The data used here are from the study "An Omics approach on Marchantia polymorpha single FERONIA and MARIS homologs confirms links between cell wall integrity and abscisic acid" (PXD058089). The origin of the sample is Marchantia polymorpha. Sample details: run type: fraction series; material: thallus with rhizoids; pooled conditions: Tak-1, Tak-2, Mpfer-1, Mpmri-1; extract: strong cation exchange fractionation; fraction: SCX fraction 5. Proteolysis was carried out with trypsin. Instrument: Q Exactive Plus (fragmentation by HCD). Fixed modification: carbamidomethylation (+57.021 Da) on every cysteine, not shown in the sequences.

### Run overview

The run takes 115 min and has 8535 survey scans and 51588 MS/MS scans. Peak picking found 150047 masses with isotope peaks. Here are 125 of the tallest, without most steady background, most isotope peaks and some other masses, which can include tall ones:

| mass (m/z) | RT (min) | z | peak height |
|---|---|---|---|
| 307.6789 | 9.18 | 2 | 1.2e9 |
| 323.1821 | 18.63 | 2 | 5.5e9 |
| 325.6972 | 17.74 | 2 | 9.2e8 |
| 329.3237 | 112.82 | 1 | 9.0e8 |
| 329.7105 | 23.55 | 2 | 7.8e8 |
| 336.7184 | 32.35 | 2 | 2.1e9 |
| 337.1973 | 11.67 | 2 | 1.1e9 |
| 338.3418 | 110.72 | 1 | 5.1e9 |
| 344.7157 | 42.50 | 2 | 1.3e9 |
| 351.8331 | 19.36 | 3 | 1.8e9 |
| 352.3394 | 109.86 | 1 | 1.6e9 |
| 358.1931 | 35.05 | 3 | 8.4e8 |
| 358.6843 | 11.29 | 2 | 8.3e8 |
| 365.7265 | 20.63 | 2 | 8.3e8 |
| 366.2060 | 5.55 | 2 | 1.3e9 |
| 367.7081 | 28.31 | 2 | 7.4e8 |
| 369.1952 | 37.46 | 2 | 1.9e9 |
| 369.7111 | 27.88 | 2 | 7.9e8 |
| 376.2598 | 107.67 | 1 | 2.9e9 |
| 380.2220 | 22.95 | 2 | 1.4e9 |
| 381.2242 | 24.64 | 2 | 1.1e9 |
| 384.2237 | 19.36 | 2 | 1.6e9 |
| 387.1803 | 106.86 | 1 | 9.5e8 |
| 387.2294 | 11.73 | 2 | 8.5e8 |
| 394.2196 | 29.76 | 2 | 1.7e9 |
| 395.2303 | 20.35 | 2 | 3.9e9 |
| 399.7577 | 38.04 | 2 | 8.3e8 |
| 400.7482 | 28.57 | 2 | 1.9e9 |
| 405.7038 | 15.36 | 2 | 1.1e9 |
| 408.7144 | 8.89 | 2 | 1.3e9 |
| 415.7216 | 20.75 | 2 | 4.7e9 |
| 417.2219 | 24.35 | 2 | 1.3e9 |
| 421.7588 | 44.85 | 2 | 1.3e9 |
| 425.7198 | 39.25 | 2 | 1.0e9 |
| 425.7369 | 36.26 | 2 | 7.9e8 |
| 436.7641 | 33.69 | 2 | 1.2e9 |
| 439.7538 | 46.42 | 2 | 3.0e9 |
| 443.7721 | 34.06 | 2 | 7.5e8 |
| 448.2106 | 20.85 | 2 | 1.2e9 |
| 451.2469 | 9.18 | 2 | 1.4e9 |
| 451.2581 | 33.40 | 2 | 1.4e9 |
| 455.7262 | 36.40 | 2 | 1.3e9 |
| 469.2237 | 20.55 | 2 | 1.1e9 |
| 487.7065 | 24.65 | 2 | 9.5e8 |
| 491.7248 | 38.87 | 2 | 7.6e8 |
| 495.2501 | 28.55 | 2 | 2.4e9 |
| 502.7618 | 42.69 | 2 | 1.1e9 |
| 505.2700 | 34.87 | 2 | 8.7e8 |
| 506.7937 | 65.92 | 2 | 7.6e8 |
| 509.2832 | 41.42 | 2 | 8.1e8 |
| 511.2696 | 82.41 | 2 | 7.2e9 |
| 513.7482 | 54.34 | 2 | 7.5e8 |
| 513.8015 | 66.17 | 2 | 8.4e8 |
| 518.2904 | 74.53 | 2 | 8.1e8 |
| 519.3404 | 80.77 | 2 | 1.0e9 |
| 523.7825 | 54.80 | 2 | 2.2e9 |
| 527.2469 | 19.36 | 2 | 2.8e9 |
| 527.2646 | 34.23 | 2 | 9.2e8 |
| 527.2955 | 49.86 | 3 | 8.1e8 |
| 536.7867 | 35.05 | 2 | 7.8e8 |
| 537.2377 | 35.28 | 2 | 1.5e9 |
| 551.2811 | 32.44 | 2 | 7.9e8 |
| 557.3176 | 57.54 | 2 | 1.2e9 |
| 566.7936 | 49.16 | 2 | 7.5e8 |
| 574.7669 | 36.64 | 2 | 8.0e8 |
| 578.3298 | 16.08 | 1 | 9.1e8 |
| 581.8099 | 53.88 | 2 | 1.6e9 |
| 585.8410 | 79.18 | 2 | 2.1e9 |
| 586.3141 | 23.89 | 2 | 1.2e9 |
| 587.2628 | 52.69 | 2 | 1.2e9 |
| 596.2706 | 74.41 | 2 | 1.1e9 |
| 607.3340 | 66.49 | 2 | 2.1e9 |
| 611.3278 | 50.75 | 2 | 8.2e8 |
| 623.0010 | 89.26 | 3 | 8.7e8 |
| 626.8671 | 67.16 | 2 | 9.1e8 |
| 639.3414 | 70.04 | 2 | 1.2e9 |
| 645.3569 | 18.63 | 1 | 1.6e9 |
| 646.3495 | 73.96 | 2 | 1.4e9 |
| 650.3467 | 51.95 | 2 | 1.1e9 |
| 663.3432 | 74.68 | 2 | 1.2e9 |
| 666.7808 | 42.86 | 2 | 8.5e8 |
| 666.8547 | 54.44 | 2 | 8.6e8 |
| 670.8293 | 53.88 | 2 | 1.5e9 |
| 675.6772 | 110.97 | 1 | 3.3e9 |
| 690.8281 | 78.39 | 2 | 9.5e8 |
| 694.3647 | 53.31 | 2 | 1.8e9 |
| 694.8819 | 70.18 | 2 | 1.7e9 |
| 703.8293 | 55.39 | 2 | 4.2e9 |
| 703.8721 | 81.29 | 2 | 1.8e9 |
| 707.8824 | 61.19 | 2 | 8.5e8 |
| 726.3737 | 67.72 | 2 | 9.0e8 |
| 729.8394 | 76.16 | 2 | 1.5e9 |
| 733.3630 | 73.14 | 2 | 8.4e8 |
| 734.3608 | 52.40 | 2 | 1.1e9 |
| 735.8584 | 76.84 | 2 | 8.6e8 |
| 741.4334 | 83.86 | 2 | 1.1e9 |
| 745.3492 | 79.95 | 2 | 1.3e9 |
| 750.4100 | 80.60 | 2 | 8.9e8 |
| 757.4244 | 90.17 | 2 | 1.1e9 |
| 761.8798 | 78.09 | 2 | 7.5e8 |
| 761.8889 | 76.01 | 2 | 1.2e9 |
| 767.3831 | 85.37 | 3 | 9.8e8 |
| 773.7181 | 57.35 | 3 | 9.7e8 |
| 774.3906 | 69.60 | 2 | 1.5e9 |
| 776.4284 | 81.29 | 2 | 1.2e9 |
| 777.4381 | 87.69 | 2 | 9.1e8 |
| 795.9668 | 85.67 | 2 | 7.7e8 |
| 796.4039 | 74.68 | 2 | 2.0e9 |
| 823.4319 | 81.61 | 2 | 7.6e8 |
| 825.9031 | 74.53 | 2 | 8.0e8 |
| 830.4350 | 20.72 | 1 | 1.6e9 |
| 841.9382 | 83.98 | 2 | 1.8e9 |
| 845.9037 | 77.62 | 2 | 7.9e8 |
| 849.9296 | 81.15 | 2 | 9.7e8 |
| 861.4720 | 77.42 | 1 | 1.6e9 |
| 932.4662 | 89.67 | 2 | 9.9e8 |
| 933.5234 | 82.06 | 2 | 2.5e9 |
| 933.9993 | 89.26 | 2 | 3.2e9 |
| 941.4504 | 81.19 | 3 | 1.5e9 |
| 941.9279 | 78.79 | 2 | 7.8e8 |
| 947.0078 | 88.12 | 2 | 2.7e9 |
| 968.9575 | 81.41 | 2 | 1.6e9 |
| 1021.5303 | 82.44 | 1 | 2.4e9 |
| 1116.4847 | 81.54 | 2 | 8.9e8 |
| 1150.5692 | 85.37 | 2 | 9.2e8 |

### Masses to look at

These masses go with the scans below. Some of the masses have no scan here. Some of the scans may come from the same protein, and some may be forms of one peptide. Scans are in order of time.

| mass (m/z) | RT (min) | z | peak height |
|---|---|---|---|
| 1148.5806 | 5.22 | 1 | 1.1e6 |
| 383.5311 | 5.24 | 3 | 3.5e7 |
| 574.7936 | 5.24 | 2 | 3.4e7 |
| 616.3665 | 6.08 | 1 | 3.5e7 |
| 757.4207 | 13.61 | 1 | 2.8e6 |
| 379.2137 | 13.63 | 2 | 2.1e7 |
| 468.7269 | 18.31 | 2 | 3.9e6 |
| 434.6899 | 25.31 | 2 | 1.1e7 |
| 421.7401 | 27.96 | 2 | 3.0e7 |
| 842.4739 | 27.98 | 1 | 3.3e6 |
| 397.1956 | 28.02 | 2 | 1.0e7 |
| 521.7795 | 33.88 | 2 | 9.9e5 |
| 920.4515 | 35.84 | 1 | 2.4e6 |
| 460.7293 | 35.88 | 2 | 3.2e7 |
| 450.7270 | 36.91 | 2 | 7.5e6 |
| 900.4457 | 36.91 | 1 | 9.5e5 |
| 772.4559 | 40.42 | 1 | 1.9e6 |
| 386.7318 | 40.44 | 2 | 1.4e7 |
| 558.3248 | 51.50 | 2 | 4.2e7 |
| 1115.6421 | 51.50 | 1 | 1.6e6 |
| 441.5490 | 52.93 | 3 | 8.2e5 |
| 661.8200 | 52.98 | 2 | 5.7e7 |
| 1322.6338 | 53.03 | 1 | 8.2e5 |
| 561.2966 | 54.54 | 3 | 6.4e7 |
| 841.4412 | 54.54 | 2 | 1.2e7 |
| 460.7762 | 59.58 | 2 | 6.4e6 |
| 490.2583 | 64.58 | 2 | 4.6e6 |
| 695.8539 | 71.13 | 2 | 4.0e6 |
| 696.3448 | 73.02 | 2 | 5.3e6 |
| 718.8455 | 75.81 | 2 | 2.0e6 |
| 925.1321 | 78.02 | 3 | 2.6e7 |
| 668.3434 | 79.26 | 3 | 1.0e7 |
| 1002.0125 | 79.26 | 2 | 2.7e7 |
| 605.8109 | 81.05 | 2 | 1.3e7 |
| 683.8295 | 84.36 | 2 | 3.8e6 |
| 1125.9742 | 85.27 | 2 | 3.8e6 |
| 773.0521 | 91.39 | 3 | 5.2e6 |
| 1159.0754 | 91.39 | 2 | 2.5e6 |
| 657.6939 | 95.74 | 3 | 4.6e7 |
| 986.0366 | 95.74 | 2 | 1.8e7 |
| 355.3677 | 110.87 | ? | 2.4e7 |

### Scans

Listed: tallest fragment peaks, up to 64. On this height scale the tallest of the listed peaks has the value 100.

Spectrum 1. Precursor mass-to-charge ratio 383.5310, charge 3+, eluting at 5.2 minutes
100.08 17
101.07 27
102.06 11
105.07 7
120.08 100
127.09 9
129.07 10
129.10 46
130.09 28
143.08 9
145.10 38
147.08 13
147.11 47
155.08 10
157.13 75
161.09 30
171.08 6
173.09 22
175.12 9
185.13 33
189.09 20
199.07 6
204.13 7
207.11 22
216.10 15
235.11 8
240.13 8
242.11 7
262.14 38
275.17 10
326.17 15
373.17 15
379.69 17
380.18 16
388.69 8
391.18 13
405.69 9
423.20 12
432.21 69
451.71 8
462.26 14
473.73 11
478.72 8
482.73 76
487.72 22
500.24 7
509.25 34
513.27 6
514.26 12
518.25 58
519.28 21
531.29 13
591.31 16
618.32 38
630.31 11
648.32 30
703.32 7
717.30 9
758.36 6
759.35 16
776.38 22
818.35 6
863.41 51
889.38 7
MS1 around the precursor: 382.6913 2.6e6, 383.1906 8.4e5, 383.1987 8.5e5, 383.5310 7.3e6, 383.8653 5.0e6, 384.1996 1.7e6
Candidate peptides:
1. LATSQEKEDK, 99%
Protein: tripeptidyl-peptidase II (MARPO_0069s0029, A0A2R6WPB9)
Ions assigned: immonium Q 101.07, immonium E 102.06, y1-H2O 129.10, y1-NH3 130.09, int. AT-CO 145.10, y1 147.11, int. AT-H2O 155.08, a2 157.13, int. TS-CO 161.09, int. TS-H2O 171.08, int. AT 173.09, b2 185.13, int. TS 189.09, int. SQ 216.10, y2 262.14, y3-H2O 373.17, y6-H2O²⁺ 379.69, y6-NH3²⁺ 380.18, y6²⁺ 388.69, y3 391.18, y7-H2O²⁺ 423.20, y7²⁺ 432.21, y8-H2O²⁺ 473.73, y8²⁺ 482.73, y9-H2O²⁺ 509.25, y9²⁺ 518.25, y4 519.28, b6 630.31, y5 648.32, y6-H2O 758.36, y6-NH3 759.35, y6 776.38, y7 863.41

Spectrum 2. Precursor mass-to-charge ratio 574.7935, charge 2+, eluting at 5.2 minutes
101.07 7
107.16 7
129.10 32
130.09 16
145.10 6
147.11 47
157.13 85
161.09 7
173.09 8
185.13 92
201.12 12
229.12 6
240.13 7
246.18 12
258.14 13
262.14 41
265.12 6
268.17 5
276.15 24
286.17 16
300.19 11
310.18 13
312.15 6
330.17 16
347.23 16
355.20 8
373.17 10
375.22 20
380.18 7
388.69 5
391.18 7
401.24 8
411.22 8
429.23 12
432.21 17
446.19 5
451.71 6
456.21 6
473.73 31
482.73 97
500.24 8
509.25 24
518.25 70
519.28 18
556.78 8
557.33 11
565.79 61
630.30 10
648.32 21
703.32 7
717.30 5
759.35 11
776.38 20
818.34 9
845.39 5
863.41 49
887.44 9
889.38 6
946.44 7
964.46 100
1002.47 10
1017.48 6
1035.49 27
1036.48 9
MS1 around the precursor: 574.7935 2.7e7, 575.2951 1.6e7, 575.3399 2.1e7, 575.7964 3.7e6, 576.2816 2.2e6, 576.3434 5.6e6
Same neutral mass as scan 1, at another charge and at about the same time. Recurring here: that scan's y4, y5, y6, y6²⁺, y7, y7²⁺, y8²⁺ and y9²⁺.
Candidate peptides:
1. LATSQEKEDK, 99%
Protein: tripeptidyl-peptidase II (MARPO_0069s0029, A0A2R6WPB9)
Ions assigned: immonium Q 101.07, y1-H2O 129.10, y1-NH3 130.09, int. AT-CO 145.10, y1 147.11, a2 157.13, int. AT 173.09, b2 185.13, int. EK-H2O 240.13, int. EK 258.14, y2 262.14, b3-H2O 268.17, b3 286.17, b4-H2O 355.20, y3-H2O 373.17, y6-NH3²⁺ 380.18, y6²⁺ 388.69, y3 391.18, y7²⁺ 432.21, int. TSQE 446.19, y8-H2O²⁺ 473.73, y8²⁺ 482.73, y9-H2O²⁺ 509.25, y9²⁺ 518.25, y4 519.28, prec-H2O²⁺ 565.79, b6 630.30, y5 648.32, y6-NH3 759.35, y6 776.38, y7 863.41, b8 887.44, y8-H2O 946.44, y8 964.46, b9 1002.47, y9-H2O 1017.48, y9 1035.49

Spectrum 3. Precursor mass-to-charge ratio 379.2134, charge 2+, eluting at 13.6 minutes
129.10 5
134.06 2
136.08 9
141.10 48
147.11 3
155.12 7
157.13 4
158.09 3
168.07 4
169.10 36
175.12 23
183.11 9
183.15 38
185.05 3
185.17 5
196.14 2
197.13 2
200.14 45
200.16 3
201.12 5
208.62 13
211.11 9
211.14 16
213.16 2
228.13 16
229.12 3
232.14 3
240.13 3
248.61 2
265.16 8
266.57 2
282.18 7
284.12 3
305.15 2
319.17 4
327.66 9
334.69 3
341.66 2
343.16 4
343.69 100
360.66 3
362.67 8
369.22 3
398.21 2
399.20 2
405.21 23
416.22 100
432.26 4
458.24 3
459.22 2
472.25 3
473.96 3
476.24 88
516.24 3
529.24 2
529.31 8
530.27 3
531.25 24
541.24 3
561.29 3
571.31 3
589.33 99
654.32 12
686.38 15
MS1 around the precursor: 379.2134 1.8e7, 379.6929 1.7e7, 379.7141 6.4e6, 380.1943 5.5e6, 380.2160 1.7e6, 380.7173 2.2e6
Candidate peptides:
1. APLATER, 98%
Protein: tripeptidyl-peptidase II (MARPO_0069s0029, A0A2R6WPB9)
Ions assigned: a2 141.10, y1-NH3 158.09, b2 169.10, y1 175.12, int. PL-CO 183.15, int. PL 211.14, b3 282.18, y6-H2O²⁺ 334.69, y6²⁺ 343.69, y3 405.21, y4-H2O 458.24, y4 476.24, y5-H2O 571.31, y5 589.33, y6 686.38
Likely co-fragmented peptide: NLDPSGR/2 at m/z 379.69, with b2 228.13, y2 232.14, y3 319.17, b3 343.16, y4 416.22, y5 531.25

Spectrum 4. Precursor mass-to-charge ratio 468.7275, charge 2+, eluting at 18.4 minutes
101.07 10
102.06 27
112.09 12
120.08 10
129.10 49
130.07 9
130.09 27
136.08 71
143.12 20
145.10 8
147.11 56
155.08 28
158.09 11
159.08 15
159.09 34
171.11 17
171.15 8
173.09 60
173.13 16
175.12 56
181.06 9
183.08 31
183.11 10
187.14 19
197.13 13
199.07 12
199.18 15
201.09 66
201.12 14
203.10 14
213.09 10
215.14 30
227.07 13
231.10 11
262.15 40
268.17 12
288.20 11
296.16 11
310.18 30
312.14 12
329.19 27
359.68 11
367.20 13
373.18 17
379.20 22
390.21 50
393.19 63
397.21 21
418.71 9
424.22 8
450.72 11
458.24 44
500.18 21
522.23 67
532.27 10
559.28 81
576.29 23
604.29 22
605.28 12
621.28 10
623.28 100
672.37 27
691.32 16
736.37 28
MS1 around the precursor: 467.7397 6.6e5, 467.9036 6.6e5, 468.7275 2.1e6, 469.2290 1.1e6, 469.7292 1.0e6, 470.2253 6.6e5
Candidate peptides:
1. EALTEAM(ox)R, 99%
Protein: tripeptidyl-peptidase II (MARPO_0069s0029, A0A2R6WPB9)
Ions assigned: a1 102.06, immonium R-NH3 112.09, y1-NH3 158.09, a2 173.09, y1 175.12, b2-H2O 183.08, b2 201.09, b3-H2O 296.16, y5²⁺ 312.14, y3-CH4SO 329.19, y6-H2O²⁺ 359.68, y3 393.19, b4-H2O 397.21, y4-CH4SO 458.24, y4 522.23, y5-CH4SO 559.28, y5 623.28, y6-CH4SO 672.37, y6 736.37

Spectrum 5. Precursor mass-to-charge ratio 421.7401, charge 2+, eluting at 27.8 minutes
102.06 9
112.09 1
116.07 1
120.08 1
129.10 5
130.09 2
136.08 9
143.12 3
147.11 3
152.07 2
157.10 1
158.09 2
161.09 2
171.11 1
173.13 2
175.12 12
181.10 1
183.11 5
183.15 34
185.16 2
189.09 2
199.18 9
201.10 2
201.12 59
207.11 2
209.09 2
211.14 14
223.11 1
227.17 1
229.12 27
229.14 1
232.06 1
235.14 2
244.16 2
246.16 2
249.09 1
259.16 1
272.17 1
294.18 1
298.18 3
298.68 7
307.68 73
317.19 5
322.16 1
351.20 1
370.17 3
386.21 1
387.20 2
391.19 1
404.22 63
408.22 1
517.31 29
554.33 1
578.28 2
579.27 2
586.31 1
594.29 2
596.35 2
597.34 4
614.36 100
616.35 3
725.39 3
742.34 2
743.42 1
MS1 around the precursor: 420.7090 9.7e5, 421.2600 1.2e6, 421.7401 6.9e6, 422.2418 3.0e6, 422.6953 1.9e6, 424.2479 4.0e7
Candidate peptides:
1. VEPLSAAR, 99%
Protein: tripeptidyl-peptidase II (MARPO_0069s0029, A0A2R6WPB9)
Ions assigned: immonium E 102.06, immonium R-NH3 112.09, y1-NH3 158.09, y1 175.12, int. PL-CO 183.15, a2 201.12, int. PL 211.14, b2 229.12, y2 246.16, y5²⁺ 259.16, a3 298.18, y6-H2O²⁺ 298.68, y6²⁺ 307.68, y3 317.19, y4-H2O 386.21, y4-NH3 387.20, y4 404.22, y5 517.31, y6-H2O 596.35, y6-NH3 597.34, y6 614.36, y7-H2O 725.39

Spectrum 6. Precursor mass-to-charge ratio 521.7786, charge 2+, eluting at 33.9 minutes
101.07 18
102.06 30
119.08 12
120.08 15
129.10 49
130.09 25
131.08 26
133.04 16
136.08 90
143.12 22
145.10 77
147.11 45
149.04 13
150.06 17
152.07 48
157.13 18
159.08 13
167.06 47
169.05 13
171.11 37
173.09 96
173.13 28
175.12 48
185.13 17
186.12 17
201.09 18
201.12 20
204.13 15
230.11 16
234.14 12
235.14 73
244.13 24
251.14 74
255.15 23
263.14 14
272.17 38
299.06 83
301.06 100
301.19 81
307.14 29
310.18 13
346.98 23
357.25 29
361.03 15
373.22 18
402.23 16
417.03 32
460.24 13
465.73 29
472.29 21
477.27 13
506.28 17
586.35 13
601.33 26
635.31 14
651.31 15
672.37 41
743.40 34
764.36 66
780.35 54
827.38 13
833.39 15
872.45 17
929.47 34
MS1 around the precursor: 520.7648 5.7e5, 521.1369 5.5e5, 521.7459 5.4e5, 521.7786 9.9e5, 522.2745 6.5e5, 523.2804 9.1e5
Candidate peptides:
1. LGEAAEVTPR, 99%
Protein: tripeptidyl-peptidase II (MARPO_0069s0029, A0A2R6WPB9)
Ions assigned: immonium E 102.06, a2 143.12, b2 171.11, y1 175.12, y2-NH3 255.15, y2 272.17, y3 373.22, y4 472.29, y5 601.33, y6 672.37, y7 743.40, y8 872.45, y9 929.47

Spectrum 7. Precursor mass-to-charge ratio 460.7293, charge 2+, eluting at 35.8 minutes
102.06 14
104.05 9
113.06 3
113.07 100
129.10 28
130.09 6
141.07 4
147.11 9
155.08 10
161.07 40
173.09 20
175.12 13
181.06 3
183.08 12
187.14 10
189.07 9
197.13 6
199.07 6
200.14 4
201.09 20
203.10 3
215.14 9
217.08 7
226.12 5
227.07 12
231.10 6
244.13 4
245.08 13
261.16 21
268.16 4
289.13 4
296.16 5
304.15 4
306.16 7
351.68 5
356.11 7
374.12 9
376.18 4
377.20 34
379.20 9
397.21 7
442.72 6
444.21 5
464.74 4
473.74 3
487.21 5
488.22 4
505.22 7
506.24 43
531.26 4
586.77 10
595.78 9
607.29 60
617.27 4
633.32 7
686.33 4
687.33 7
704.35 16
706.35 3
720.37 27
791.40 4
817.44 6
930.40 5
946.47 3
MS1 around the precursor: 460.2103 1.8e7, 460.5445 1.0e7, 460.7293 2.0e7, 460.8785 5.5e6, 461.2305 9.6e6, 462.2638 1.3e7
Against scan 4, the neutral mass is about 16.00 Da lighter. Shared peaks include scan 4's b2 and y1. Moved by the same mass, divided by the ion's charge: that scan's y3 to 377.20, y4 to 506.24, y5 to 607.29, y5²⁺ to 304.15, y6 to 720.37.
Candidate peptides:
1. EALTEAMR, 99%
Protein: tripeptidyl-peptidase II (MARPO_0069s0029, A0A2R6WPB9)
Ions assigned: a1 102.06, immonium M 104.05, a2 173.09, y1 175.12, b2-H2O 183.08, b2 201.09, y2-NH3 289.13, b3-H2O 296.16, y5²⁺ 304.15, y2 306.16, y6-H2O²⁺ 351.68, y3 377.20, b4-H2O 397.21, y4-H2O 488.22, y4 506.24, y5 607.29, y6 720.37, y7 791.40

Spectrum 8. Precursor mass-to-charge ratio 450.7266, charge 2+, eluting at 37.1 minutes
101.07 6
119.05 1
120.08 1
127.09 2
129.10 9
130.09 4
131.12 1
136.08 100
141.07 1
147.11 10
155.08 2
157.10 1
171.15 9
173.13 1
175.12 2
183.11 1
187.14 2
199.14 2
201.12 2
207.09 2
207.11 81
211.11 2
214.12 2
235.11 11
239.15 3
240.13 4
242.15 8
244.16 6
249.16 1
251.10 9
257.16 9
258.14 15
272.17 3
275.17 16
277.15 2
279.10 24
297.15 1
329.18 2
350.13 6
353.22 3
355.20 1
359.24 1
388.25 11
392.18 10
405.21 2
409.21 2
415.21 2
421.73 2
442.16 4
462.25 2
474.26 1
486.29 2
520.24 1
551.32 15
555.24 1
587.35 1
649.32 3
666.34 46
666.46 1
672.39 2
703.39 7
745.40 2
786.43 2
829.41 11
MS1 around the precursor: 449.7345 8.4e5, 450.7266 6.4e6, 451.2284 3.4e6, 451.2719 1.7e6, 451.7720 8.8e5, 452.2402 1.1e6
Candidate peptides:
1. AYDYLQK, 99%
Protein: tripeptidyl-peptidase II (MARPO_0069s0029, A0A2R6WPB9)
Ions assigned: immonium Q 101.07, y1-H2O 129.10, y1-NH3 130.09, immonium Y 136.08, y1 147.11, a2 207.11, b2 235.11, int. LQ 242.15, int. YL-CO 249.16, int. YD-CO 251.10, y2-H2O 257.16, y2-NH3 258.14, y2 275.17, int. YL 277.15, int. YD 279.10, b3 350.13, y3 388.25, int. DYL 392.18, int. YLQ 405.21, y6²⁺ 415.21, int. YDY 442.16, int. DYLQ 520.24, y4 551.32, y5-NH3 649.32, y5 666.34, y6 829.41

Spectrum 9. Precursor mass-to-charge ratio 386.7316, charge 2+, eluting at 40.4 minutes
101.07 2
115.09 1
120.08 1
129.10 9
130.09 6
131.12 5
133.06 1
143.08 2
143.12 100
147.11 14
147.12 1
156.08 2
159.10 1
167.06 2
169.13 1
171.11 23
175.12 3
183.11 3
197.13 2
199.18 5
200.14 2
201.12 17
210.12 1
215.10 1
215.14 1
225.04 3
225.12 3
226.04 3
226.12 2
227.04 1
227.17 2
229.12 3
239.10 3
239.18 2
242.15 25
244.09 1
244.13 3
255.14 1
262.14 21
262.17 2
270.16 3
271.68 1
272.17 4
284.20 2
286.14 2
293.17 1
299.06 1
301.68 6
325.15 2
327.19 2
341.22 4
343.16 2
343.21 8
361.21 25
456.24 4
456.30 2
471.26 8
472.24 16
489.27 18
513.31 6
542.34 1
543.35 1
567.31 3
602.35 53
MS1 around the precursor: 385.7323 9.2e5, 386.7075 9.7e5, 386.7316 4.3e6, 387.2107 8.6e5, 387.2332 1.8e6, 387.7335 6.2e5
Candidate peptides:
1. GLLQVDK, 95%
Protein: tripeptidyl-peptidase II (MARPO_0069s0029, A0A2R6WPB9)
Ions assigned: immonium Q 101.07, y1-H2O 129.10, y1-NH3 130.09, a2 143.12, y1 147.11, b2 171.11, int. LL-CO 199.18, int. VD 215.10, int. LL 227.17, int. LQ 242.15, y2-H2O 244.13, y2 262.14, b3 284.20, y5-NH3²⁺ 293.17, y5²⁺ 301.68, int. LQV 341.22, int. QVD 343.16, y3 361.21, y4-H2O 471.26, y4-NH3 472.24, y4 489.27, y5 602.35

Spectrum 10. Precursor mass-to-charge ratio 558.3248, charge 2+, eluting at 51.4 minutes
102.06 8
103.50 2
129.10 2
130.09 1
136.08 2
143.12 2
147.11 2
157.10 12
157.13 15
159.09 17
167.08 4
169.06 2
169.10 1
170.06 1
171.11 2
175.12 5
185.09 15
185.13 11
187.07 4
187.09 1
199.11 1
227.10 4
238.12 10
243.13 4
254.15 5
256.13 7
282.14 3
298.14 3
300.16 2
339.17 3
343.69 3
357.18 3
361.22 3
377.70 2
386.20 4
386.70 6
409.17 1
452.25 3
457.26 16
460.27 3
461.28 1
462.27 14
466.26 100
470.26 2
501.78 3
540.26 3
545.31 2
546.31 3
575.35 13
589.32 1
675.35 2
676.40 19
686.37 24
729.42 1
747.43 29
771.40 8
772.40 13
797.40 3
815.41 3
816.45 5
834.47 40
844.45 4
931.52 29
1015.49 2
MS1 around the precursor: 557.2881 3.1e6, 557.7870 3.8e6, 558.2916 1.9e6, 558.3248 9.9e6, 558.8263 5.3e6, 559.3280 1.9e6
Candidate peptides:
1. LAPSATLTSVR, 99%
Protein: tripeptidyl-peptidase II (MARPO_0069s0029, A0A2R6WPB9)
Ions assigned: int. PS-CO 157.10, a2 157.13, int. PS-H2O 167.08, int. AP 169.10, y1 175.12, int. PS 185.09, b2 185.13, int. APS-H2O 238.12, int. APS 256.13, int. PSAT 357.18, y3 361.22, y9-H2O²⁺ 457.26, y4 462.27, y9²⁺ 466.26, int. PSATL 470.26, y10²⁺ 501.78, y5 575.35, y6 676.40, y7-H2O 729.42, y7 747.43, y8-H2O 816.45, y8 834.47, y9 931.52

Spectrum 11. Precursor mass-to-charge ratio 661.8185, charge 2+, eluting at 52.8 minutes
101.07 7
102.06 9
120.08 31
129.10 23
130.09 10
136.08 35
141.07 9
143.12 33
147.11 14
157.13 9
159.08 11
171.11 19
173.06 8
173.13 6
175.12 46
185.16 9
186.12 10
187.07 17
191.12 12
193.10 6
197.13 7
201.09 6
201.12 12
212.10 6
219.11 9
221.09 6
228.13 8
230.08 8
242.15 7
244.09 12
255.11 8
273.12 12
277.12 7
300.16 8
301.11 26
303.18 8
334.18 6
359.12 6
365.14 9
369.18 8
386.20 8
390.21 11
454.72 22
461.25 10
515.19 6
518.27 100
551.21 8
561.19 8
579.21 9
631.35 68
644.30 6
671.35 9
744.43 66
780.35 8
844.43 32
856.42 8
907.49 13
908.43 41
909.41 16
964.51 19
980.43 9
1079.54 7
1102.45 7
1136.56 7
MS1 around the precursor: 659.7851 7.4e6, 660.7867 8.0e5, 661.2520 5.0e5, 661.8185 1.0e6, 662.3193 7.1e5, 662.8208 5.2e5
Candidate peptides:
1. ADGDGYLIGASGAR, 99%
Protein: tripeptidyl-peptidase II (MARPO_0069s0029, A0A2R6WPB9)
Ions assigned: immonium Y 136.08, int. IG-CO 143.12, a2 159.08, int. IG 171.11, int. DG 173.06, y1 175.12, b2 187.07, int. GY-CO 193.10, int. GY 221.09, int. GDG 230.08, int. IGA 242.15, b3 244.09, int. GASG 273.12, y3 303.18, int. GYL 334.18, b4 359.12, y4 390.21, y5 461.25, y6 518.27, a6 551.21, b6-H2O 561.19, b6 579.21, y7 631.35, y8 744.43, y9 907.49, y10 964.51, y11 1079.54, y12 1136.56

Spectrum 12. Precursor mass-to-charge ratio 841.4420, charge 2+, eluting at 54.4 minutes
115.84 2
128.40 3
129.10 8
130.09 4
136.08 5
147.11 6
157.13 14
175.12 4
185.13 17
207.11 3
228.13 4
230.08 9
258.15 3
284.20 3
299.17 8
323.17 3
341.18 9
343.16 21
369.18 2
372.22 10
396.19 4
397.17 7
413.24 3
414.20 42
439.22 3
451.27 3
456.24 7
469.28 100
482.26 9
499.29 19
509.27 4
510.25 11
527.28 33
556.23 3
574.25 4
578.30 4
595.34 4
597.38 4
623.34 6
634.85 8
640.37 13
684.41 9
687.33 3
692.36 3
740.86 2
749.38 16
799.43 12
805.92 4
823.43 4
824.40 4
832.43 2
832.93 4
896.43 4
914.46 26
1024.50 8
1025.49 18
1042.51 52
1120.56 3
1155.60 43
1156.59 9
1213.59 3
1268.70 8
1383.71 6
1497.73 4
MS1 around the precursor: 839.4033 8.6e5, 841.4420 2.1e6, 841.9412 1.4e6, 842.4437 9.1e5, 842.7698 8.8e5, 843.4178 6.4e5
Candidate peptides:
1. ALNDLIQDDSKPPQK, 99%
Protein: tripeptidyl-peptidase II (MARPO_0069s0029, A0A2R6WPB9)
Ions assigned: y1-H2O 129.10, y1-NH3 130.09, y1 147.11, a2 157.13, b2 185.13, int. LN 228.13, int. ND 230.08, y2-NH3 258.15, b3 299.17, int. PPQ 323.17, int. LND 343.16, y3 372.22, b4-H2O 396.19, b4-NH3 397.17, b4 414.20, y4-H2O 451.27, int. LNDL 456.24, y4 469.28, a5 499.29, b5-H2O 509.27, b5-NH3 510.25, b5 527.28, y10²⁺ 578.30, y5 597.38, b6-NH3 623.34, y11²⁺ 634.85, b6 640.37, y6 684.41, y12²⁺ 692.36, y13-NH3²⁺ 740.86, y13²⁺ 749.38, y7 799.43, y14²⁺ 805.92, prec-H2O²⁺ 832.43, prec-NH3²⁺ 832.93, y8 914.46, y9-H2O 1024.50, y9-NH3 1025.49, y9 1042.51, y10 1155.60, y11 1268.70, y12 1383.71

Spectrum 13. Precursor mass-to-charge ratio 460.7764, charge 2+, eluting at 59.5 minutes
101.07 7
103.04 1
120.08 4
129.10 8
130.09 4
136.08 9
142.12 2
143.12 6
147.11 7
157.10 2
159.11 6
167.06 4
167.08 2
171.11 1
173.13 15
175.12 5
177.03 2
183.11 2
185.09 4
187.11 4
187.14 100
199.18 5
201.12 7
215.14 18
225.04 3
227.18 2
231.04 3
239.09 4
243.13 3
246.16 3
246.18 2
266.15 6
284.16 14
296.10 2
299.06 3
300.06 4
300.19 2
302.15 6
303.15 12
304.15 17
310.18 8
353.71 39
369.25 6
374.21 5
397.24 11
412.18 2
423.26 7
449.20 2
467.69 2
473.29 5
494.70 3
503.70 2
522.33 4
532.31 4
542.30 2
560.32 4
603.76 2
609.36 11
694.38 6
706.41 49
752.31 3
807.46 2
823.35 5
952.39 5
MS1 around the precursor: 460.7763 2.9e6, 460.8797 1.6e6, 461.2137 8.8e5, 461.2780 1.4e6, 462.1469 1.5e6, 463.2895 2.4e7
Candidate peptides:
1. TLPSVLYK, 99%
Protein: tripeptidyl-peptidase II (MARPO_0069s0029, A0A2R6WPB9)
Ions assigned: y1-H2O 129.10, y1-NH3 130.09, immonium Y 136.08, y1 147.11, int. PS-CO 157.10, int. SV-CO 159.11, int. PS-H2O 167.08, int. PS 185.09, int. SV 187.11, a2 187.14, b2 215.14, int. PSV-H2O 266.15, int. PSV 284.16, int. SVL 300.19, y2 310.18, y6²⁺ 353.71, int. LPSV 397.24, y3 423.26, y4 522.33, y5 609.36, y6 706.41

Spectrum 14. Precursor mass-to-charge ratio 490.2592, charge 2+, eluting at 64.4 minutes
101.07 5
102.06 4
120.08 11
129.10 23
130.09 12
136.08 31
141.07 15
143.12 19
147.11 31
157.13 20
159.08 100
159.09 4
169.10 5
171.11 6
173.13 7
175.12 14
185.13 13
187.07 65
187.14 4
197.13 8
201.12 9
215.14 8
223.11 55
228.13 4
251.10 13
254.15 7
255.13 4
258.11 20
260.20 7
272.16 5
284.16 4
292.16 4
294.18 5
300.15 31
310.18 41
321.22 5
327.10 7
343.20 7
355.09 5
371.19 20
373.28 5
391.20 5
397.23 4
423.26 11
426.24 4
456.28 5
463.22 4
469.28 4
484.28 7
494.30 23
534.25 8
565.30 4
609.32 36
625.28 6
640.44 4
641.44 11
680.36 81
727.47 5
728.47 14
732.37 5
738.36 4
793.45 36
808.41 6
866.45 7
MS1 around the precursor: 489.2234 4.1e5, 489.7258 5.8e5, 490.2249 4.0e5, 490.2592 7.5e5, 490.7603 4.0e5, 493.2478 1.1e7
Candidate peptides:
1. DALADALYK, 99%
Protein: tripeptidyl-peptidase II (MARPO_0069s0029, A0A2R6WPB9)
Ions assigned: y1-H2O 129.10, y1-NH3 130.09, immonium Y 136.08, y1 147.11, int. AL-CO 157.13, a2 159.08, int. AL 185.13, b2 187.07, int. ADA 258.11, a3 272.16, y2-H2O 292.16, b3 300.15, y2 310.18, a4 343.20, b4 371.19, y7²⁺ 397.23, y3 423.26, int. DALY 463.22, y4 494.30, y5 609.32, y6 680.36, y7 793.45

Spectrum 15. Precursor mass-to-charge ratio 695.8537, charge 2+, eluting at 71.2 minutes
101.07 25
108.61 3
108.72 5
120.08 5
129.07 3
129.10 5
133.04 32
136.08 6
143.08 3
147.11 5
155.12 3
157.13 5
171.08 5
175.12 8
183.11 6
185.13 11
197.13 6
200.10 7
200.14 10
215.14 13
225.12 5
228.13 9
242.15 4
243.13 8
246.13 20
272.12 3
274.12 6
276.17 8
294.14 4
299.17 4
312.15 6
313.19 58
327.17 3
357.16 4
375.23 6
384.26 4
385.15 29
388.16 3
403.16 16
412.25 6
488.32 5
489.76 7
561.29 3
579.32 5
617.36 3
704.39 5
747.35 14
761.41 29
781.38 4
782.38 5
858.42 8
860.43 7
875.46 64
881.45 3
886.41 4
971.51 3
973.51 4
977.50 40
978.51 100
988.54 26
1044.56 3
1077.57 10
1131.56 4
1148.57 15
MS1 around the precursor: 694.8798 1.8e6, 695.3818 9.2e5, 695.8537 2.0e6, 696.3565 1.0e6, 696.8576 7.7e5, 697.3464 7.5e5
Candidate peptides:
1. ELCINGSELVTR, 99%
Protein: tripeptidyl-peptidase II (MARPO_0069s0029, A0A2R6WPB9)
Ions assigned: immonium C(cam) 133.04, y1 175.12, a2 215.14, b2-H2O 225.12, b2 243.13, y2 276.17, y3 375.23, b3-H2O 385.15, int. CIN 388.16, b3 403.16, y4 488.32, y5 617.36, y6 704.39, y7 761.41, y8-NH3 858.42, y8 875.46, y9-NH3 971.51, y9 988.54, y10 1148.57
Likely co-fragmented peptide: IAQVPVSDAYLGR/2 at m/z 694.88, with b2 185.13, b3 313.19, b4 412.25, y5 579.32, y7 781.38, y9 977.50

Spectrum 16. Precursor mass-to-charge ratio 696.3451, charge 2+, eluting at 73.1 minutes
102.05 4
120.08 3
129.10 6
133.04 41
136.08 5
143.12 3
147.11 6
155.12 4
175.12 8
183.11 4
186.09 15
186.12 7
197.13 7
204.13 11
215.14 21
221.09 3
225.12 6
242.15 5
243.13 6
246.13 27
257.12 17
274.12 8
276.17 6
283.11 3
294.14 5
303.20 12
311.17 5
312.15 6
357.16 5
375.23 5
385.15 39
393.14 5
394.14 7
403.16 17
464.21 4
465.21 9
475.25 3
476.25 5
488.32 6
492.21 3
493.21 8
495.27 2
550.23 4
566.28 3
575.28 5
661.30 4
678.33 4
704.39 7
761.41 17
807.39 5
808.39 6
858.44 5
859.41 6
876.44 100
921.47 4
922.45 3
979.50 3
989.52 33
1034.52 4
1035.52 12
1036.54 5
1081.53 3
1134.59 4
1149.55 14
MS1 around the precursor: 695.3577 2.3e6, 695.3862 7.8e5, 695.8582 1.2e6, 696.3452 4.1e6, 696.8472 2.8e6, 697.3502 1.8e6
Compared with scan 15, this peptide measures about 0.98 Da heavier. Shared peaks include that scan's b2, b3, y1, y2, y3, y4, y6 and y7. Moved by the same mass: that scan's y8 to 876.44, y9 to 989.52, y10 to 1149.55.
Candidate peptides:
1. ELCIN(deam)GSELVTR, 99%
Protein: tripeptidyl-peptidase II (MARPO_0069s0029, A0A2R6WPB9)
Ions assigned: a1 102.05, immonium C(cam) 133.04, y1 175.12, a2 215.14, b2-H2O 225.12, b2 243.13, int. LC-CO 246.13, int. LC 274.12, y2 276.17, y3 375.23, b3-H2O 385.15, b3 403.16, y4 488.32, y9²⁺ 495.27, y10-H2O²⁺ 566.28, y10²⁺ 575.28, y6 704.39, y7 761.41, y8-H2O 858.44, y8-NH3 859.41, y8 876.44, y9 989.52, y10 1149.55

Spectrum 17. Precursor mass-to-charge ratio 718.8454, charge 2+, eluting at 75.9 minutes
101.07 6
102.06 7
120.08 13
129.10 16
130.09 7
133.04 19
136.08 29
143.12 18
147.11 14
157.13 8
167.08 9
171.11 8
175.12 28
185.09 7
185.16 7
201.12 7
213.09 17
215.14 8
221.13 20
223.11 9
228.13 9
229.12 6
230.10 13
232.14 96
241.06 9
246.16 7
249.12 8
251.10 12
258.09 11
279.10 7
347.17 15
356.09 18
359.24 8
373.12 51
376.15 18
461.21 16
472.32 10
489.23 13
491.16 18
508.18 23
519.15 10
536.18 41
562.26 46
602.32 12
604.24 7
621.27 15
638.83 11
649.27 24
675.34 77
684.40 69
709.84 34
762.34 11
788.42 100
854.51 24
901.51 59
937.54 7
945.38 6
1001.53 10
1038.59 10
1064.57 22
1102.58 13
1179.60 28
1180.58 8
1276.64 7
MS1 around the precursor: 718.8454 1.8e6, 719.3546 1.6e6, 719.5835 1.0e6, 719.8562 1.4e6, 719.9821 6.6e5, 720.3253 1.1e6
Candidate peptides:
1. CPDYLLLTNN(deam)GR, 99%
Protein: tripeptidyl-peptidase II (MARPO_0069s0029, A0A2R6WPB9)
Ions assigned: a1 133.04, immonium Y 136.08, y1 175.12, int. PD-CO 185.09, int. PD 213.09, int. LT 215.14, a2 230.10, y2 232.14, int. DY-CO 251.10, b2 258.09, int. DY 279.10, y3 347.17, b3 373.12, int. PDY 376.15, y4 461.21, int. PDYL 489.23, a4 508.18, b4 536.18, y5 562.26, int. PDYLL 602.32, a5 621.27, y11²⁺ 638.83, b5 649.27, y6 675.34, prec-H2O²⁺ 709.84, b6 762.34, y7 788.42, y8 901.51, y9 1064.57, y10 1179.60, y11 1276.64

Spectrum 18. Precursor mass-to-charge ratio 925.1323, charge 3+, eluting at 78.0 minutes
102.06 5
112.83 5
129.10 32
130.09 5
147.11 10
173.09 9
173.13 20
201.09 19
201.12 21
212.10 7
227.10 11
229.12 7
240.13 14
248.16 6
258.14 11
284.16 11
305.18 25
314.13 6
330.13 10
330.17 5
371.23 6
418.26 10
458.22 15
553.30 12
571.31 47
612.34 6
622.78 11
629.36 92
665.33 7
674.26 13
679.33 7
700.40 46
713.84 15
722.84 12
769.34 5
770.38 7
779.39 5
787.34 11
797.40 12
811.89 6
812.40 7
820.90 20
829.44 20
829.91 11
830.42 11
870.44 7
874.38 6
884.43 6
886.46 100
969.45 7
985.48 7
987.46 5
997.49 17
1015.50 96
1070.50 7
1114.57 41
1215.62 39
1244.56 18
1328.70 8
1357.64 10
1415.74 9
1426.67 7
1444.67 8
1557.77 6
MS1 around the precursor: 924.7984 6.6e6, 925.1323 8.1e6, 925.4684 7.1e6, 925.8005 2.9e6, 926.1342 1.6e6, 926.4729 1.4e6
Candidate peptides:
1. AEEKLPESTGSDLSLTVEGEAPNLGTK with an M+1 precursor, 99%
Protein: tripeptidyl-peptidase II (MARPO_0069s0029, A0A2R6WPB9)
Ions assigned: immonium E 102.06, y1-H2O 129.10, y1-NH3 130.09, y1 147.11, a2 173.09, b2 201.09, y4-NH3²⁺ 201.12, int. PN 212.10, int. PE 227.10, int. DL 229.12, y2 248.16, y5-NH3²⁺ 258.14, y3 305.18, int. PES 314.13, b3 330.13, int. TVE 330.17, int. EKL 371.23, y4 418.26, b4 458.22, b5-H2O 553.30, b5 571.31, b12²⁺ 622.78, y6 629.36, b13²⁺ 679.33, y7 700.40, b14-H2O²⁺ 713.84, b14²⁺ 722.84, b15-H2O²⁺ 770.38, b15²⁺ 779.39, b7 797.40, b16-H2O²⁺ 820.90, y8 829.44, b16²⁺ 829.91, b17-H2O²⁺ 870.44, b8 884.43, y9 886.46, b9 985.48, y10-H2O 997.49, y10 1015.50, y11 1114.57, y12 1215.62, b12 1244.56, y13 1328.70, b13 1357.64, y14 1415.74, b14-H2O 1426.67, b14 1444.67

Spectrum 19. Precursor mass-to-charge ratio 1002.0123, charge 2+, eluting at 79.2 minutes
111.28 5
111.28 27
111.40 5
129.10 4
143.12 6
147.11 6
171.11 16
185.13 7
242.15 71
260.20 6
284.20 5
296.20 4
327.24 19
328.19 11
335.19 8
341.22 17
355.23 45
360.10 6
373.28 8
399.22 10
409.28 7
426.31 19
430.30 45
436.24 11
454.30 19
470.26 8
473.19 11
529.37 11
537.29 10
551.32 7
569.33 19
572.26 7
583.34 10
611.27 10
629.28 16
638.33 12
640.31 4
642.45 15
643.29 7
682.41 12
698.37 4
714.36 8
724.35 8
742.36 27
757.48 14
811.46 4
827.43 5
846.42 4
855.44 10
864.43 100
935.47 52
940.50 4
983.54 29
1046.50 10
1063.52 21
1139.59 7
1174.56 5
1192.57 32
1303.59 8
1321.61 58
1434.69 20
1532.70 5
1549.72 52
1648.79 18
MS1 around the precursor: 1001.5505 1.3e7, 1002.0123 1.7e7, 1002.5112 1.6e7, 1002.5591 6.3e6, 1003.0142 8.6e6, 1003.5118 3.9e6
Candidate peptides:
1. GLALVDIEEQAPETTTSTK, 99%
Protein: tripeptidyl-peptidase II (MARPO_0069s0029, A0A2R6WPB9)
Ions assigned: y1-H2O 129.10, a2 143.12, y1 147.11, b2 171.11, int. LA 185.13, b3 242.15, int. ALV 284.20, a4 327.24, int. LVD 328.19, y3 335.19, b4 355.23, int. ALVD 399.22, a5 426.31, y4 436.24, b5 454.30, y5 537.29, b6-H2O 551.32, b6 569.33, y6 638.33, b7 682.41, b8 811.46, y8-H2O 846.42, y8 864.43, y9 935.47, b9 940.50, y10-NH3 1046.50, y10 1063.52, b11 1139.59, y11-H2O 1174.56, y11 1192.57, y12-H2O 1303.59, y12 1321.61, y13 1434.69, y14-NH3 1532.70, y14 1549.72, y15 1648.79

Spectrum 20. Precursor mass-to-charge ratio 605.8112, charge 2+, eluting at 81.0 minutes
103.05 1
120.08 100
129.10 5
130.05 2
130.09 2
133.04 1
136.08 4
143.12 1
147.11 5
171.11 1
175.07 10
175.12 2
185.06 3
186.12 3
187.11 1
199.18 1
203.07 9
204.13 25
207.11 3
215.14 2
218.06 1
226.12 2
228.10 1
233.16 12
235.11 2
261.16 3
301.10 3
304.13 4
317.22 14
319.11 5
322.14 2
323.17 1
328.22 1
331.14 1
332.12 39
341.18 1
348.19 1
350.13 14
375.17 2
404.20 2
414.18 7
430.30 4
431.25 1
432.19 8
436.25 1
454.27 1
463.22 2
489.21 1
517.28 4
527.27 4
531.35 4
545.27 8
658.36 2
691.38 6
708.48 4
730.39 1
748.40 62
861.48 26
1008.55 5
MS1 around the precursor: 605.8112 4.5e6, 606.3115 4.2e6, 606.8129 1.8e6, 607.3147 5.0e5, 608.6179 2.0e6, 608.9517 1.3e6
Candidate peptides:
1. DSFLGCTLIGK, 99%
Protein: tripeptidyl-peptidase II (MARPO_0069s0029, A0A2R6WPB9)
Ions assigned: immonium F 120.08, y1-H2O 129.10, y1-NH3 130.09, immonium C(cam) 133.04, int. LG-CO 143.12, y1 147.11, int. LG 171.11, a2 175.07, b2-H2O 185.06, y2-H2O 186.12, y2-NH3 187.11, b2 203.07, y2 204.13, int. SF-CO 207.11, int. TL 215.14, int. GC 218.06, int. FL-CO 233.16, int. SF 235.11, int. FL 261.16, int. GCT-H2O 301.10, y3 317.22, int. GCT 319.11, a3 322.14, int. TLI 328.22, int. LGC 331.14, b3-H2O 332.12, int. SFL 348.19, b3 350.13, int. CTL 375.17, y4 430.30, y8²⁺ 431.25, int. LGCT 432.19, b4 463.22, y5 531.35, y6 691.38, y7-H2O 730.39, y7 748.40, y8 861.48, y9 1008.55

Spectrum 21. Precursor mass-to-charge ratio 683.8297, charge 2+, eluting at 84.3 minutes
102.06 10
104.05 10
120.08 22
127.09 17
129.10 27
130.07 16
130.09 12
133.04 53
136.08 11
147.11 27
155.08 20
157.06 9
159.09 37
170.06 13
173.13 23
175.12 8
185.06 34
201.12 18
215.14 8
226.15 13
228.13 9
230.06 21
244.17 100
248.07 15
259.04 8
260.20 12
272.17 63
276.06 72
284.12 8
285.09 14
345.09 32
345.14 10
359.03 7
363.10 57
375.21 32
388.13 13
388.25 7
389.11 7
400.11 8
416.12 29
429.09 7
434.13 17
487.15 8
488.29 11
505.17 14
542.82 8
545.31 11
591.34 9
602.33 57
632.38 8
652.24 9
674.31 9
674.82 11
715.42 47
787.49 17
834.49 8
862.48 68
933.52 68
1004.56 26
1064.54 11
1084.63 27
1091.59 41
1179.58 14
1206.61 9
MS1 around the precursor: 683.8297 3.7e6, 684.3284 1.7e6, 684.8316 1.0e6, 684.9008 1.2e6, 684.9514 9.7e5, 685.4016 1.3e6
Candidate peptides:
1. CDSAAFLGGLMPK, 99%
Protein: tripeptidyl-peptidase II (MARPO_0069s0029, A0A2R6WPB9)
Ions assigned: immonium M 104.05, immonium F 120.08, y1-H2O 129.10, y1-NH3 130.09, a1 133.04, y1 147.11, y2-H2O 226.15, int. LGG 228.13, y2 244.17, a2 248.07, b2 276.06, b3-H2O 345.09, int. DSAA 345.14, b3 363.10, y3 375.21, b4-H2O 416.12, b4 434.13, y4 488.29, b5 505.17, y5 545.31, y6 602.33, b6 652.24, prec-H2O²⁺ 674.82, y7 715.42, y8 862.48, y9 933.52, y10 1004.56, y11 1091.59, y12 1206.61

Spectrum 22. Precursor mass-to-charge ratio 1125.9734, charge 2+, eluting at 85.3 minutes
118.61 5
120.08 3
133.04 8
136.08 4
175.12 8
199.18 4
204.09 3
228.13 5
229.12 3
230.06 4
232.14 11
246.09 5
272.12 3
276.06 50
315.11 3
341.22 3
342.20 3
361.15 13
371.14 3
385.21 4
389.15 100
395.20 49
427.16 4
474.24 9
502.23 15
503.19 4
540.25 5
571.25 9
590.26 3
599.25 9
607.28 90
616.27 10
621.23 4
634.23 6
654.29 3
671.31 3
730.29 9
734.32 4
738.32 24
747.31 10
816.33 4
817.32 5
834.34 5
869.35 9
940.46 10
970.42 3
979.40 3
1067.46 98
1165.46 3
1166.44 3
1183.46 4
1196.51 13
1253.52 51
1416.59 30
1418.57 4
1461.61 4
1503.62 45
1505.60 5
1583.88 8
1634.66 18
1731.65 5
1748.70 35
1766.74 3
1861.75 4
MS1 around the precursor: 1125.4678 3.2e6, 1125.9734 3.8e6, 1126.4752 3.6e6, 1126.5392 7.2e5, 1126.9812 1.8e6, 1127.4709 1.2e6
Candidate peptides:
1. CDLINMSYGEPTMMPDYGR with an M+1 precursor, 99%
Protein: tripeptidyl-peptidase II (MARPO_0069s0029, A0A2R6WPB9)
Ions assigned: a1 133.04, immonium Y 136.08, y1 175.12, int. IN 228.13, int. DL 229.12, y2 232.14, int. NM 246.09, b2 276.06, int. LIN 341.22, int. DLI 342.20, a3 361.15, b3-H2O 371.14, b3 389.15, y3 395.20, a4 474.24, b4 502.23, y5-NH3 590.26, b5-NH3 599.25, y5 607.28, b5 616.27, b6-NH3 730.29, y6 738.32, b6 747.31, b7-H2O 816.33, b7-NH3 817.32, b7 834.34, y7 869.35, y8 970.42, b8-H2O 979.40, y9 1067.46, b10-H2O 1165.46, b10-NH3 1166.44, b10 1183.46, y10 1196.51, y11 1253.52, y12 1416.59, y13 1503.62, y14 1634.66, y15 1748.70

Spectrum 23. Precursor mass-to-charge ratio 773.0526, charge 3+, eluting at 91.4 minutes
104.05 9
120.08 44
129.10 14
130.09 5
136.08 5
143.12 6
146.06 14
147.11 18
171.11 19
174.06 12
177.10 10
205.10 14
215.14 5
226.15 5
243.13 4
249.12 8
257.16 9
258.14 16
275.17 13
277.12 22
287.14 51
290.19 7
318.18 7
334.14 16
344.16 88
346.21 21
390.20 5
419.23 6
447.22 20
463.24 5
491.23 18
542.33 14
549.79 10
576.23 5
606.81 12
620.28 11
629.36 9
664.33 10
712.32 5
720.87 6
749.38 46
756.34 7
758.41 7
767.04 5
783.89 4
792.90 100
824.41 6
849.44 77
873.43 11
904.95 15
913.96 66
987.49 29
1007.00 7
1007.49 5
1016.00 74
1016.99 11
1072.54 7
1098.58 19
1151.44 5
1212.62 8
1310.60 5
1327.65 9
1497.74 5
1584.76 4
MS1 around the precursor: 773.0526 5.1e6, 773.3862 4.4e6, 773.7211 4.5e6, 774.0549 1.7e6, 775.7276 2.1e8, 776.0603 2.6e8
Candidate peptides:
1. (ac)-MLGFELSGLDNPKDESPVAQK, 99%
Protein: tripeptidyl-peptidase II (MARPO_0069s0029, A0A2R6WPB9)
Ions assigned: immonium M 104.05, immonium F 120.08, y1-H2O 129.10, y1-NH3 130.09, int. LG-CO 143.12, a1 146.06, y1 147.11, int. LG 171.11, b1 174.06, int. GF-CO 177.10, int. GF 205.10, int. EL-CO 215.14, int. PK 226.15, int. EL 243.13, int. FE-CO 249.12, y2-H2O 257.16, y2-NH3 258.14, y2 275.17, int. FE 277.12, b2 287.14, int. LGF 318.18, int. GFE 334.14, b3 344.16, y3 346.21, int. FEL 390.20, int. LGFE 447.22, a4 463.24, b4 491.23, y5 542.33, y10²⁺ 549.79, y11²⁺ 606.81, b5 620.28, y6 629.36, y12²⁺ 664.33, y13²⁺ 720.87, y14²⁺ 749.38, y7 758.41, prec-H2O³⁺ 767.04, y15-H2O²⁺ 783.89, y15²⁺ 792.90, y16²⁺ 849.44, y8 873.43, y17-H2O²⁺ 904.95, y17²⁺ 913.96, y18²⁺ 987.49, y19-H2O²⁺ 1007.00, y19-NH3²⁺ 1007.49, y19²⁺ 1016.00, y20²⁺ 1072.54, y10 1098.58, y11 1212.62, y12 1327.65

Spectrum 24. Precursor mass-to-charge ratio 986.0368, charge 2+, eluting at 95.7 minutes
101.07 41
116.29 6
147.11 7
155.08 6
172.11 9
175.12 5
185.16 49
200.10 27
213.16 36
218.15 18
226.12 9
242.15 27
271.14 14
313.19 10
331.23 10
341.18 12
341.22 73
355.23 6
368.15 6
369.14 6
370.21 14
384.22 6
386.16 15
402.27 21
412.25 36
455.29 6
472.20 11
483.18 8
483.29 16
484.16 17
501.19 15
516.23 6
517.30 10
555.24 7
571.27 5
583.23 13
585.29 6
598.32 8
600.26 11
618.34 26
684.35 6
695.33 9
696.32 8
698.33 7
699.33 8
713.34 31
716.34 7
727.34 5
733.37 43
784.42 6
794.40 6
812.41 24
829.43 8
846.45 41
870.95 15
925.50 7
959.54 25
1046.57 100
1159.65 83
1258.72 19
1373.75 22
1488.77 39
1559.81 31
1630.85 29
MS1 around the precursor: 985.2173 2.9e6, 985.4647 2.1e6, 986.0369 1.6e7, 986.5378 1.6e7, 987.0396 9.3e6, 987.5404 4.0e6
Candidate peptides:
1. VIQAADDVISLIDTDALAK, 99%
Protein: tripeptidyl-peptidase II (MARPO_0069s0029, A0A2R6WPB9)
Ions assigned: immonium Q 101.07, y1 147.11, int. QA-CO 172.11, a2 185.16, int. QA 200.10, b2 213.16, y2 218.15, int. IQ 242.15, int. QAA 271.14, int. IQA 313.19, y3 331.23, b3 341.22, int. QAAD 386.16, y4 402.27, b4 412.25, a5 455.29, b5 483.29, y5 517.30, b6 598.32, y6 618.34, b7-H2O 695.33, b7-NH3 696.32, b7 713.34, y7-NH3 716.34, y7 733.37, a8 784.42, b8-H2O 794.40, b8 812.41, y8-NH3 829.43, y8 846.45, y17-H2O²⁺ 870.95, b9 925.50, y9 959.54, y10 1046.57, y11 1159.65, y12 1258.72, y13 1373.75, y14 1488.77, y15 1559.81, y16 1630.85

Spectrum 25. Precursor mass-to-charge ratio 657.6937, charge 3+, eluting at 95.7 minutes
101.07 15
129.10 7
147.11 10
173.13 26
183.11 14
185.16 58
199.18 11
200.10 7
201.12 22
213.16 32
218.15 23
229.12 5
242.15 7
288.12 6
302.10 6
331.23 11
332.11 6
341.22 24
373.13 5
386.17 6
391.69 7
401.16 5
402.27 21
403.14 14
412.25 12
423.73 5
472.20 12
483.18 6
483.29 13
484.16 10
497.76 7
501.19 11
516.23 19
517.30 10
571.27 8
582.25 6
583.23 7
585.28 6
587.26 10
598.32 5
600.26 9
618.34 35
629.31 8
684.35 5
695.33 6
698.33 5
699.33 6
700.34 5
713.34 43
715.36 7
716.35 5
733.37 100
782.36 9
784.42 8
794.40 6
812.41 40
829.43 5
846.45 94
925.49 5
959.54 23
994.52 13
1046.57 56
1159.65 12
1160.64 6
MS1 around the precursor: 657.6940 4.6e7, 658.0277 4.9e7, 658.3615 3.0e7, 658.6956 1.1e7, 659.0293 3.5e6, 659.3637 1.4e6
The same neutral mass as scan 24, in a different charge state and at about the same time. Recurring here: scan 24's y4, y5, y6, y7, y8, y9, y10 and y11.
Candidate peptides:
1. VIQAADDVISLIDTDALAK, 99%
Protein: tripeptidyl-peptidase II (MARPO_0069s0029, A0A2R6WPB9)
Ions assigned: immonium Q 101.07, y1-H2O 129.10, y1 147.11, a2 185.16, int. QA 200.10, y2-NH3 201.12, b2 213.16, y2 218.15, int. ID 229.12, int. IQ 242.15, int. TDA 288.12, int. ADD 302.10, y3 331.23, int. DTD 332.11, b3 341.22, int. AADD 373.13, int. QAAD 386.17, int. ADDV 401.16, y4 402.27, int. DTDA 403.14, b4 412.25, y8²⁺ 423.73, b5 483.29, y5 517.30, b6 598.32, y6 618.34, b7-H2O 695.33, b7 713.34, y7-H2O 715.36, y7-NH3 716.35, y7 733.37, a8 784.42, b8-H2O 794.40, b8 812.41, y8-NH3 829.43, y8 846.45, b9 925.49, y9 959.54, b10-H2O 994.52, y10 1046.57, y11 1159.65

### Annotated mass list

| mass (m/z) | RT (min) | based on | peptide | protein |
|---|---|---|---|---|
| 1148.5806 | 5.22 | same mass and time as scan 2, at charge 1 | LATSQEKEDK | tripeptidyl-peptidase II (A0A2R6WPB9) |
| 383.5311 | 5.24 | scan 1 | LATSQEKEDK | tripeptidyl-peptidase II (A0A2R6WPB9) |
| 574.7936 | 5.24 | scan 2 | LATSQEKEDK | tripeptidyl-peptidase II (A0A2R6WPB9) |
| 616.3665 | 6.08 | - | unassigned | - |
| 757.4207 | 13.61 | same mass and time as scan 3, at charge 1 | APLATER | tripeptidyl-peptidase II (A0A2R6WPB9) |
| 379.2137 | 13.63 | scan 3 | APLATER | tripeptidyl-peptidase II (A0A2R6WPB9) |
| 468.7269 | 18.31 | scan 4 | EALTEAM(ox)R | tripeptidyl-peptidase II (A0A2R6WPB9) |
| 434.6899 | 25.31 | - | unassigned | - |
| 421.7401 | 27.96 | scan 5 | VEPLSAAR | tripeptidyl-peptidase II (A0A2R6WPB9) |
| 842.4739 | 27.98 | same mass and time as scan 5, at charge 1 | VEPLSAAR | tripeptidyl-peptidase II (A0A2R6WPB9) |
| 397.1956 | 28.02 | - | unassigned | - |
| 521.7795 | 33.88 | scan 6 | LGEAAEVTPR | tripeptidyl-peptidase II (A0A2R6WPB9) |
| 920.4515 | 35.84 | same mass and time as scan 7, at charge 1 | EALTEAMR | tripeptidyl-peptidase II (A0A2R6WPB9) |
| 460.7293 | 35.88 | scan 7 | EALTEAMR | tripeptidyl-peptidase II (A0A2R6WPB9) |
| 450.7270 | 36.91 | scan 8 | AYDYLQK | tripeptidyl-peptidase II (A0A2R6WPB9) |
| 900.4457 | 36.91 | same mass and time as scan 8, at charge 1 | AYDYLQK | tripeptidyl-peptidase II (A0A2R6WPB9) |
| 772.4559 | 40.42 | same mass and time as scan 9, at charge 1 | GLLQVDK | tripeptidyl-peptidase II (A0A2R6WPB9) |
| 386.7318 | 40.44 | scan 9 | GLLQVDK | tripeptidyl-peptidase II (A0A2R6WPB9) |
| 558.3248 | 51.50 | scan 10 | LAPSATLTSVR | tripeptidyl-peptidase II (A0A2R6WPB9) |
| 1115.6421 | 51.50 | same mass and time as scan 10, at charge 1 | LAPSATLTSVR | tripeptidyl-peptidase II (A0A2R6WPB9) |
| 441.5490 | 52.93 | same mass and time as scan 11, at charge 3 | ADGDGYLIGASGAR | tripeptidyl-peptidase II (A0A2R6WPB9) |
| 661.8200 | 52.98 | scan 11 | ADGDGYLIGASGAR | tripeptidyl-peptidase II (A0A2R6WPB9) |
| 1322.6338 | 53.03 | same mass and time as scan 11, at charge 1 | ADGDGYLIGASGAR | tripeptidyl-peptidase II (A0A2R6WPB9) |
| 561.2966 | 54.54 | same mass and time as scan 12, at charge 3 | ALNDLIQDDSKPPQK | tripeptidyl-peptidase II (A0A2R6WPB9) |
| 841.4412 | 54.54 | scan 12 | ALNDLIQDDSKPPQK | tripeptidyl-peptidase II (A0A2R6WPB9) |
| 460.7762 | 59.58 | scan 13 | TLPSVLYK | tripeptidyl-peptidase II (A0A2R6WPB9) |
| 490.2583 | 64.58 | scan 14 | DALADALYK | tripeptidyl-peptidase II (A0A2R6WPB9) |
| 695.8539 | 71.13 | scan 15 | ELCINGSELVTR | tripeptidyl-peptidase II (A0A2R6WPB9) |
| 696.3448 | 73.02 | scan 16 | ELCIN(deam)GSELVTR | tripeptidyl-peptidase II (A0A2R6WPB9) |
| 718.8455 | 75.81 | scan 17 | CPDYLLLTNN(deam)GR | tripeptidyl-peptidase II (A0A2R6WPB9) |
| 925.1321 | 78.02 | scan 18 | AEEKLPESTGSDLSLTVEGEAPNLGTK with an M+1 precursor | tripeptidyl-peptidase II (A0A2R6WPB9) |
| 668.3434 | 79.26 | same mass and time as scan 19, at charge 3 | GLALVDIEEQAPETTTSTK | tripeptidyl-peptidase II (A0A2R6WPB9) |
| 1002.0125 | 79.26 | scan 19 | GLALVDIEEQAPETTTSTK | tripeptidyl-peptidase II (A0A2R6WPB9) |
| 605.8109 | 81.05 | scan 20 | DSFLGCTLIGK | tripeptidyl-peptidase II (A0A2R6WPB9) |
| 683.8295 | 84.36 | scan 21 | CDSAAFLGGLMPK | tripeptidyl-peptidase II (A0A2R6WPB9) |
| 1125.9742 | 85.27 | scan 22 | CDLINMSYGEPTMMPDYGR with an M+1 precursor | tripeptidyl-peptidase II (A0A2R6WPB9) |
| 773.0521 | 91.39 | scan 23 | (ac)-MLGFELSGLDNPKDESPVAQK | tripeptidyl-peptidase II (A0A2R6WPB9) |
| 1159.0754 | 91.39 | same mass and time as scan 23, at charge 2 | (ac)-MLGFELSGLDNPKDESPVAQK | tripeptidyl-peptidase II (A0A2R6WPB9) |
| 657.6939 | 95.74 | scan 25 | VIQAADDVISLIDTDALAK | tripeptidyl-peptidase II (A0A2R6WPB9) |
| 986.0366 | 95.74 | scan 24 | VIQAADDVISLIDTDALAK | tripeptidyl-peptidase II (A0A2R6WPB9) |
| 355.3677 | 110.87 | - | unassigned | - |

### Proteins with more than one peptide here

- Scans 1, 2, 3, 4, 5, 6, 7, 8, 9, 10, 11, 12, 13, 14, 15, 16, 17, 18, 19, 20, 21, 22, 23, 24 and 25: 21 peptides of tripeptidyl-peptidase II (MARPO_0069s0029, A0A2R6WPB9). These scans cover residues 1-34, 100-113, 160-167, 345-363, 526-539, 542-549, 616-627, 796-807, 812-829, 839-846, 866-875, 998-1008, 1115-1124, 1127-1145, 1170-1178, 1180-1225 and 1280-1294 of its 1331 residues.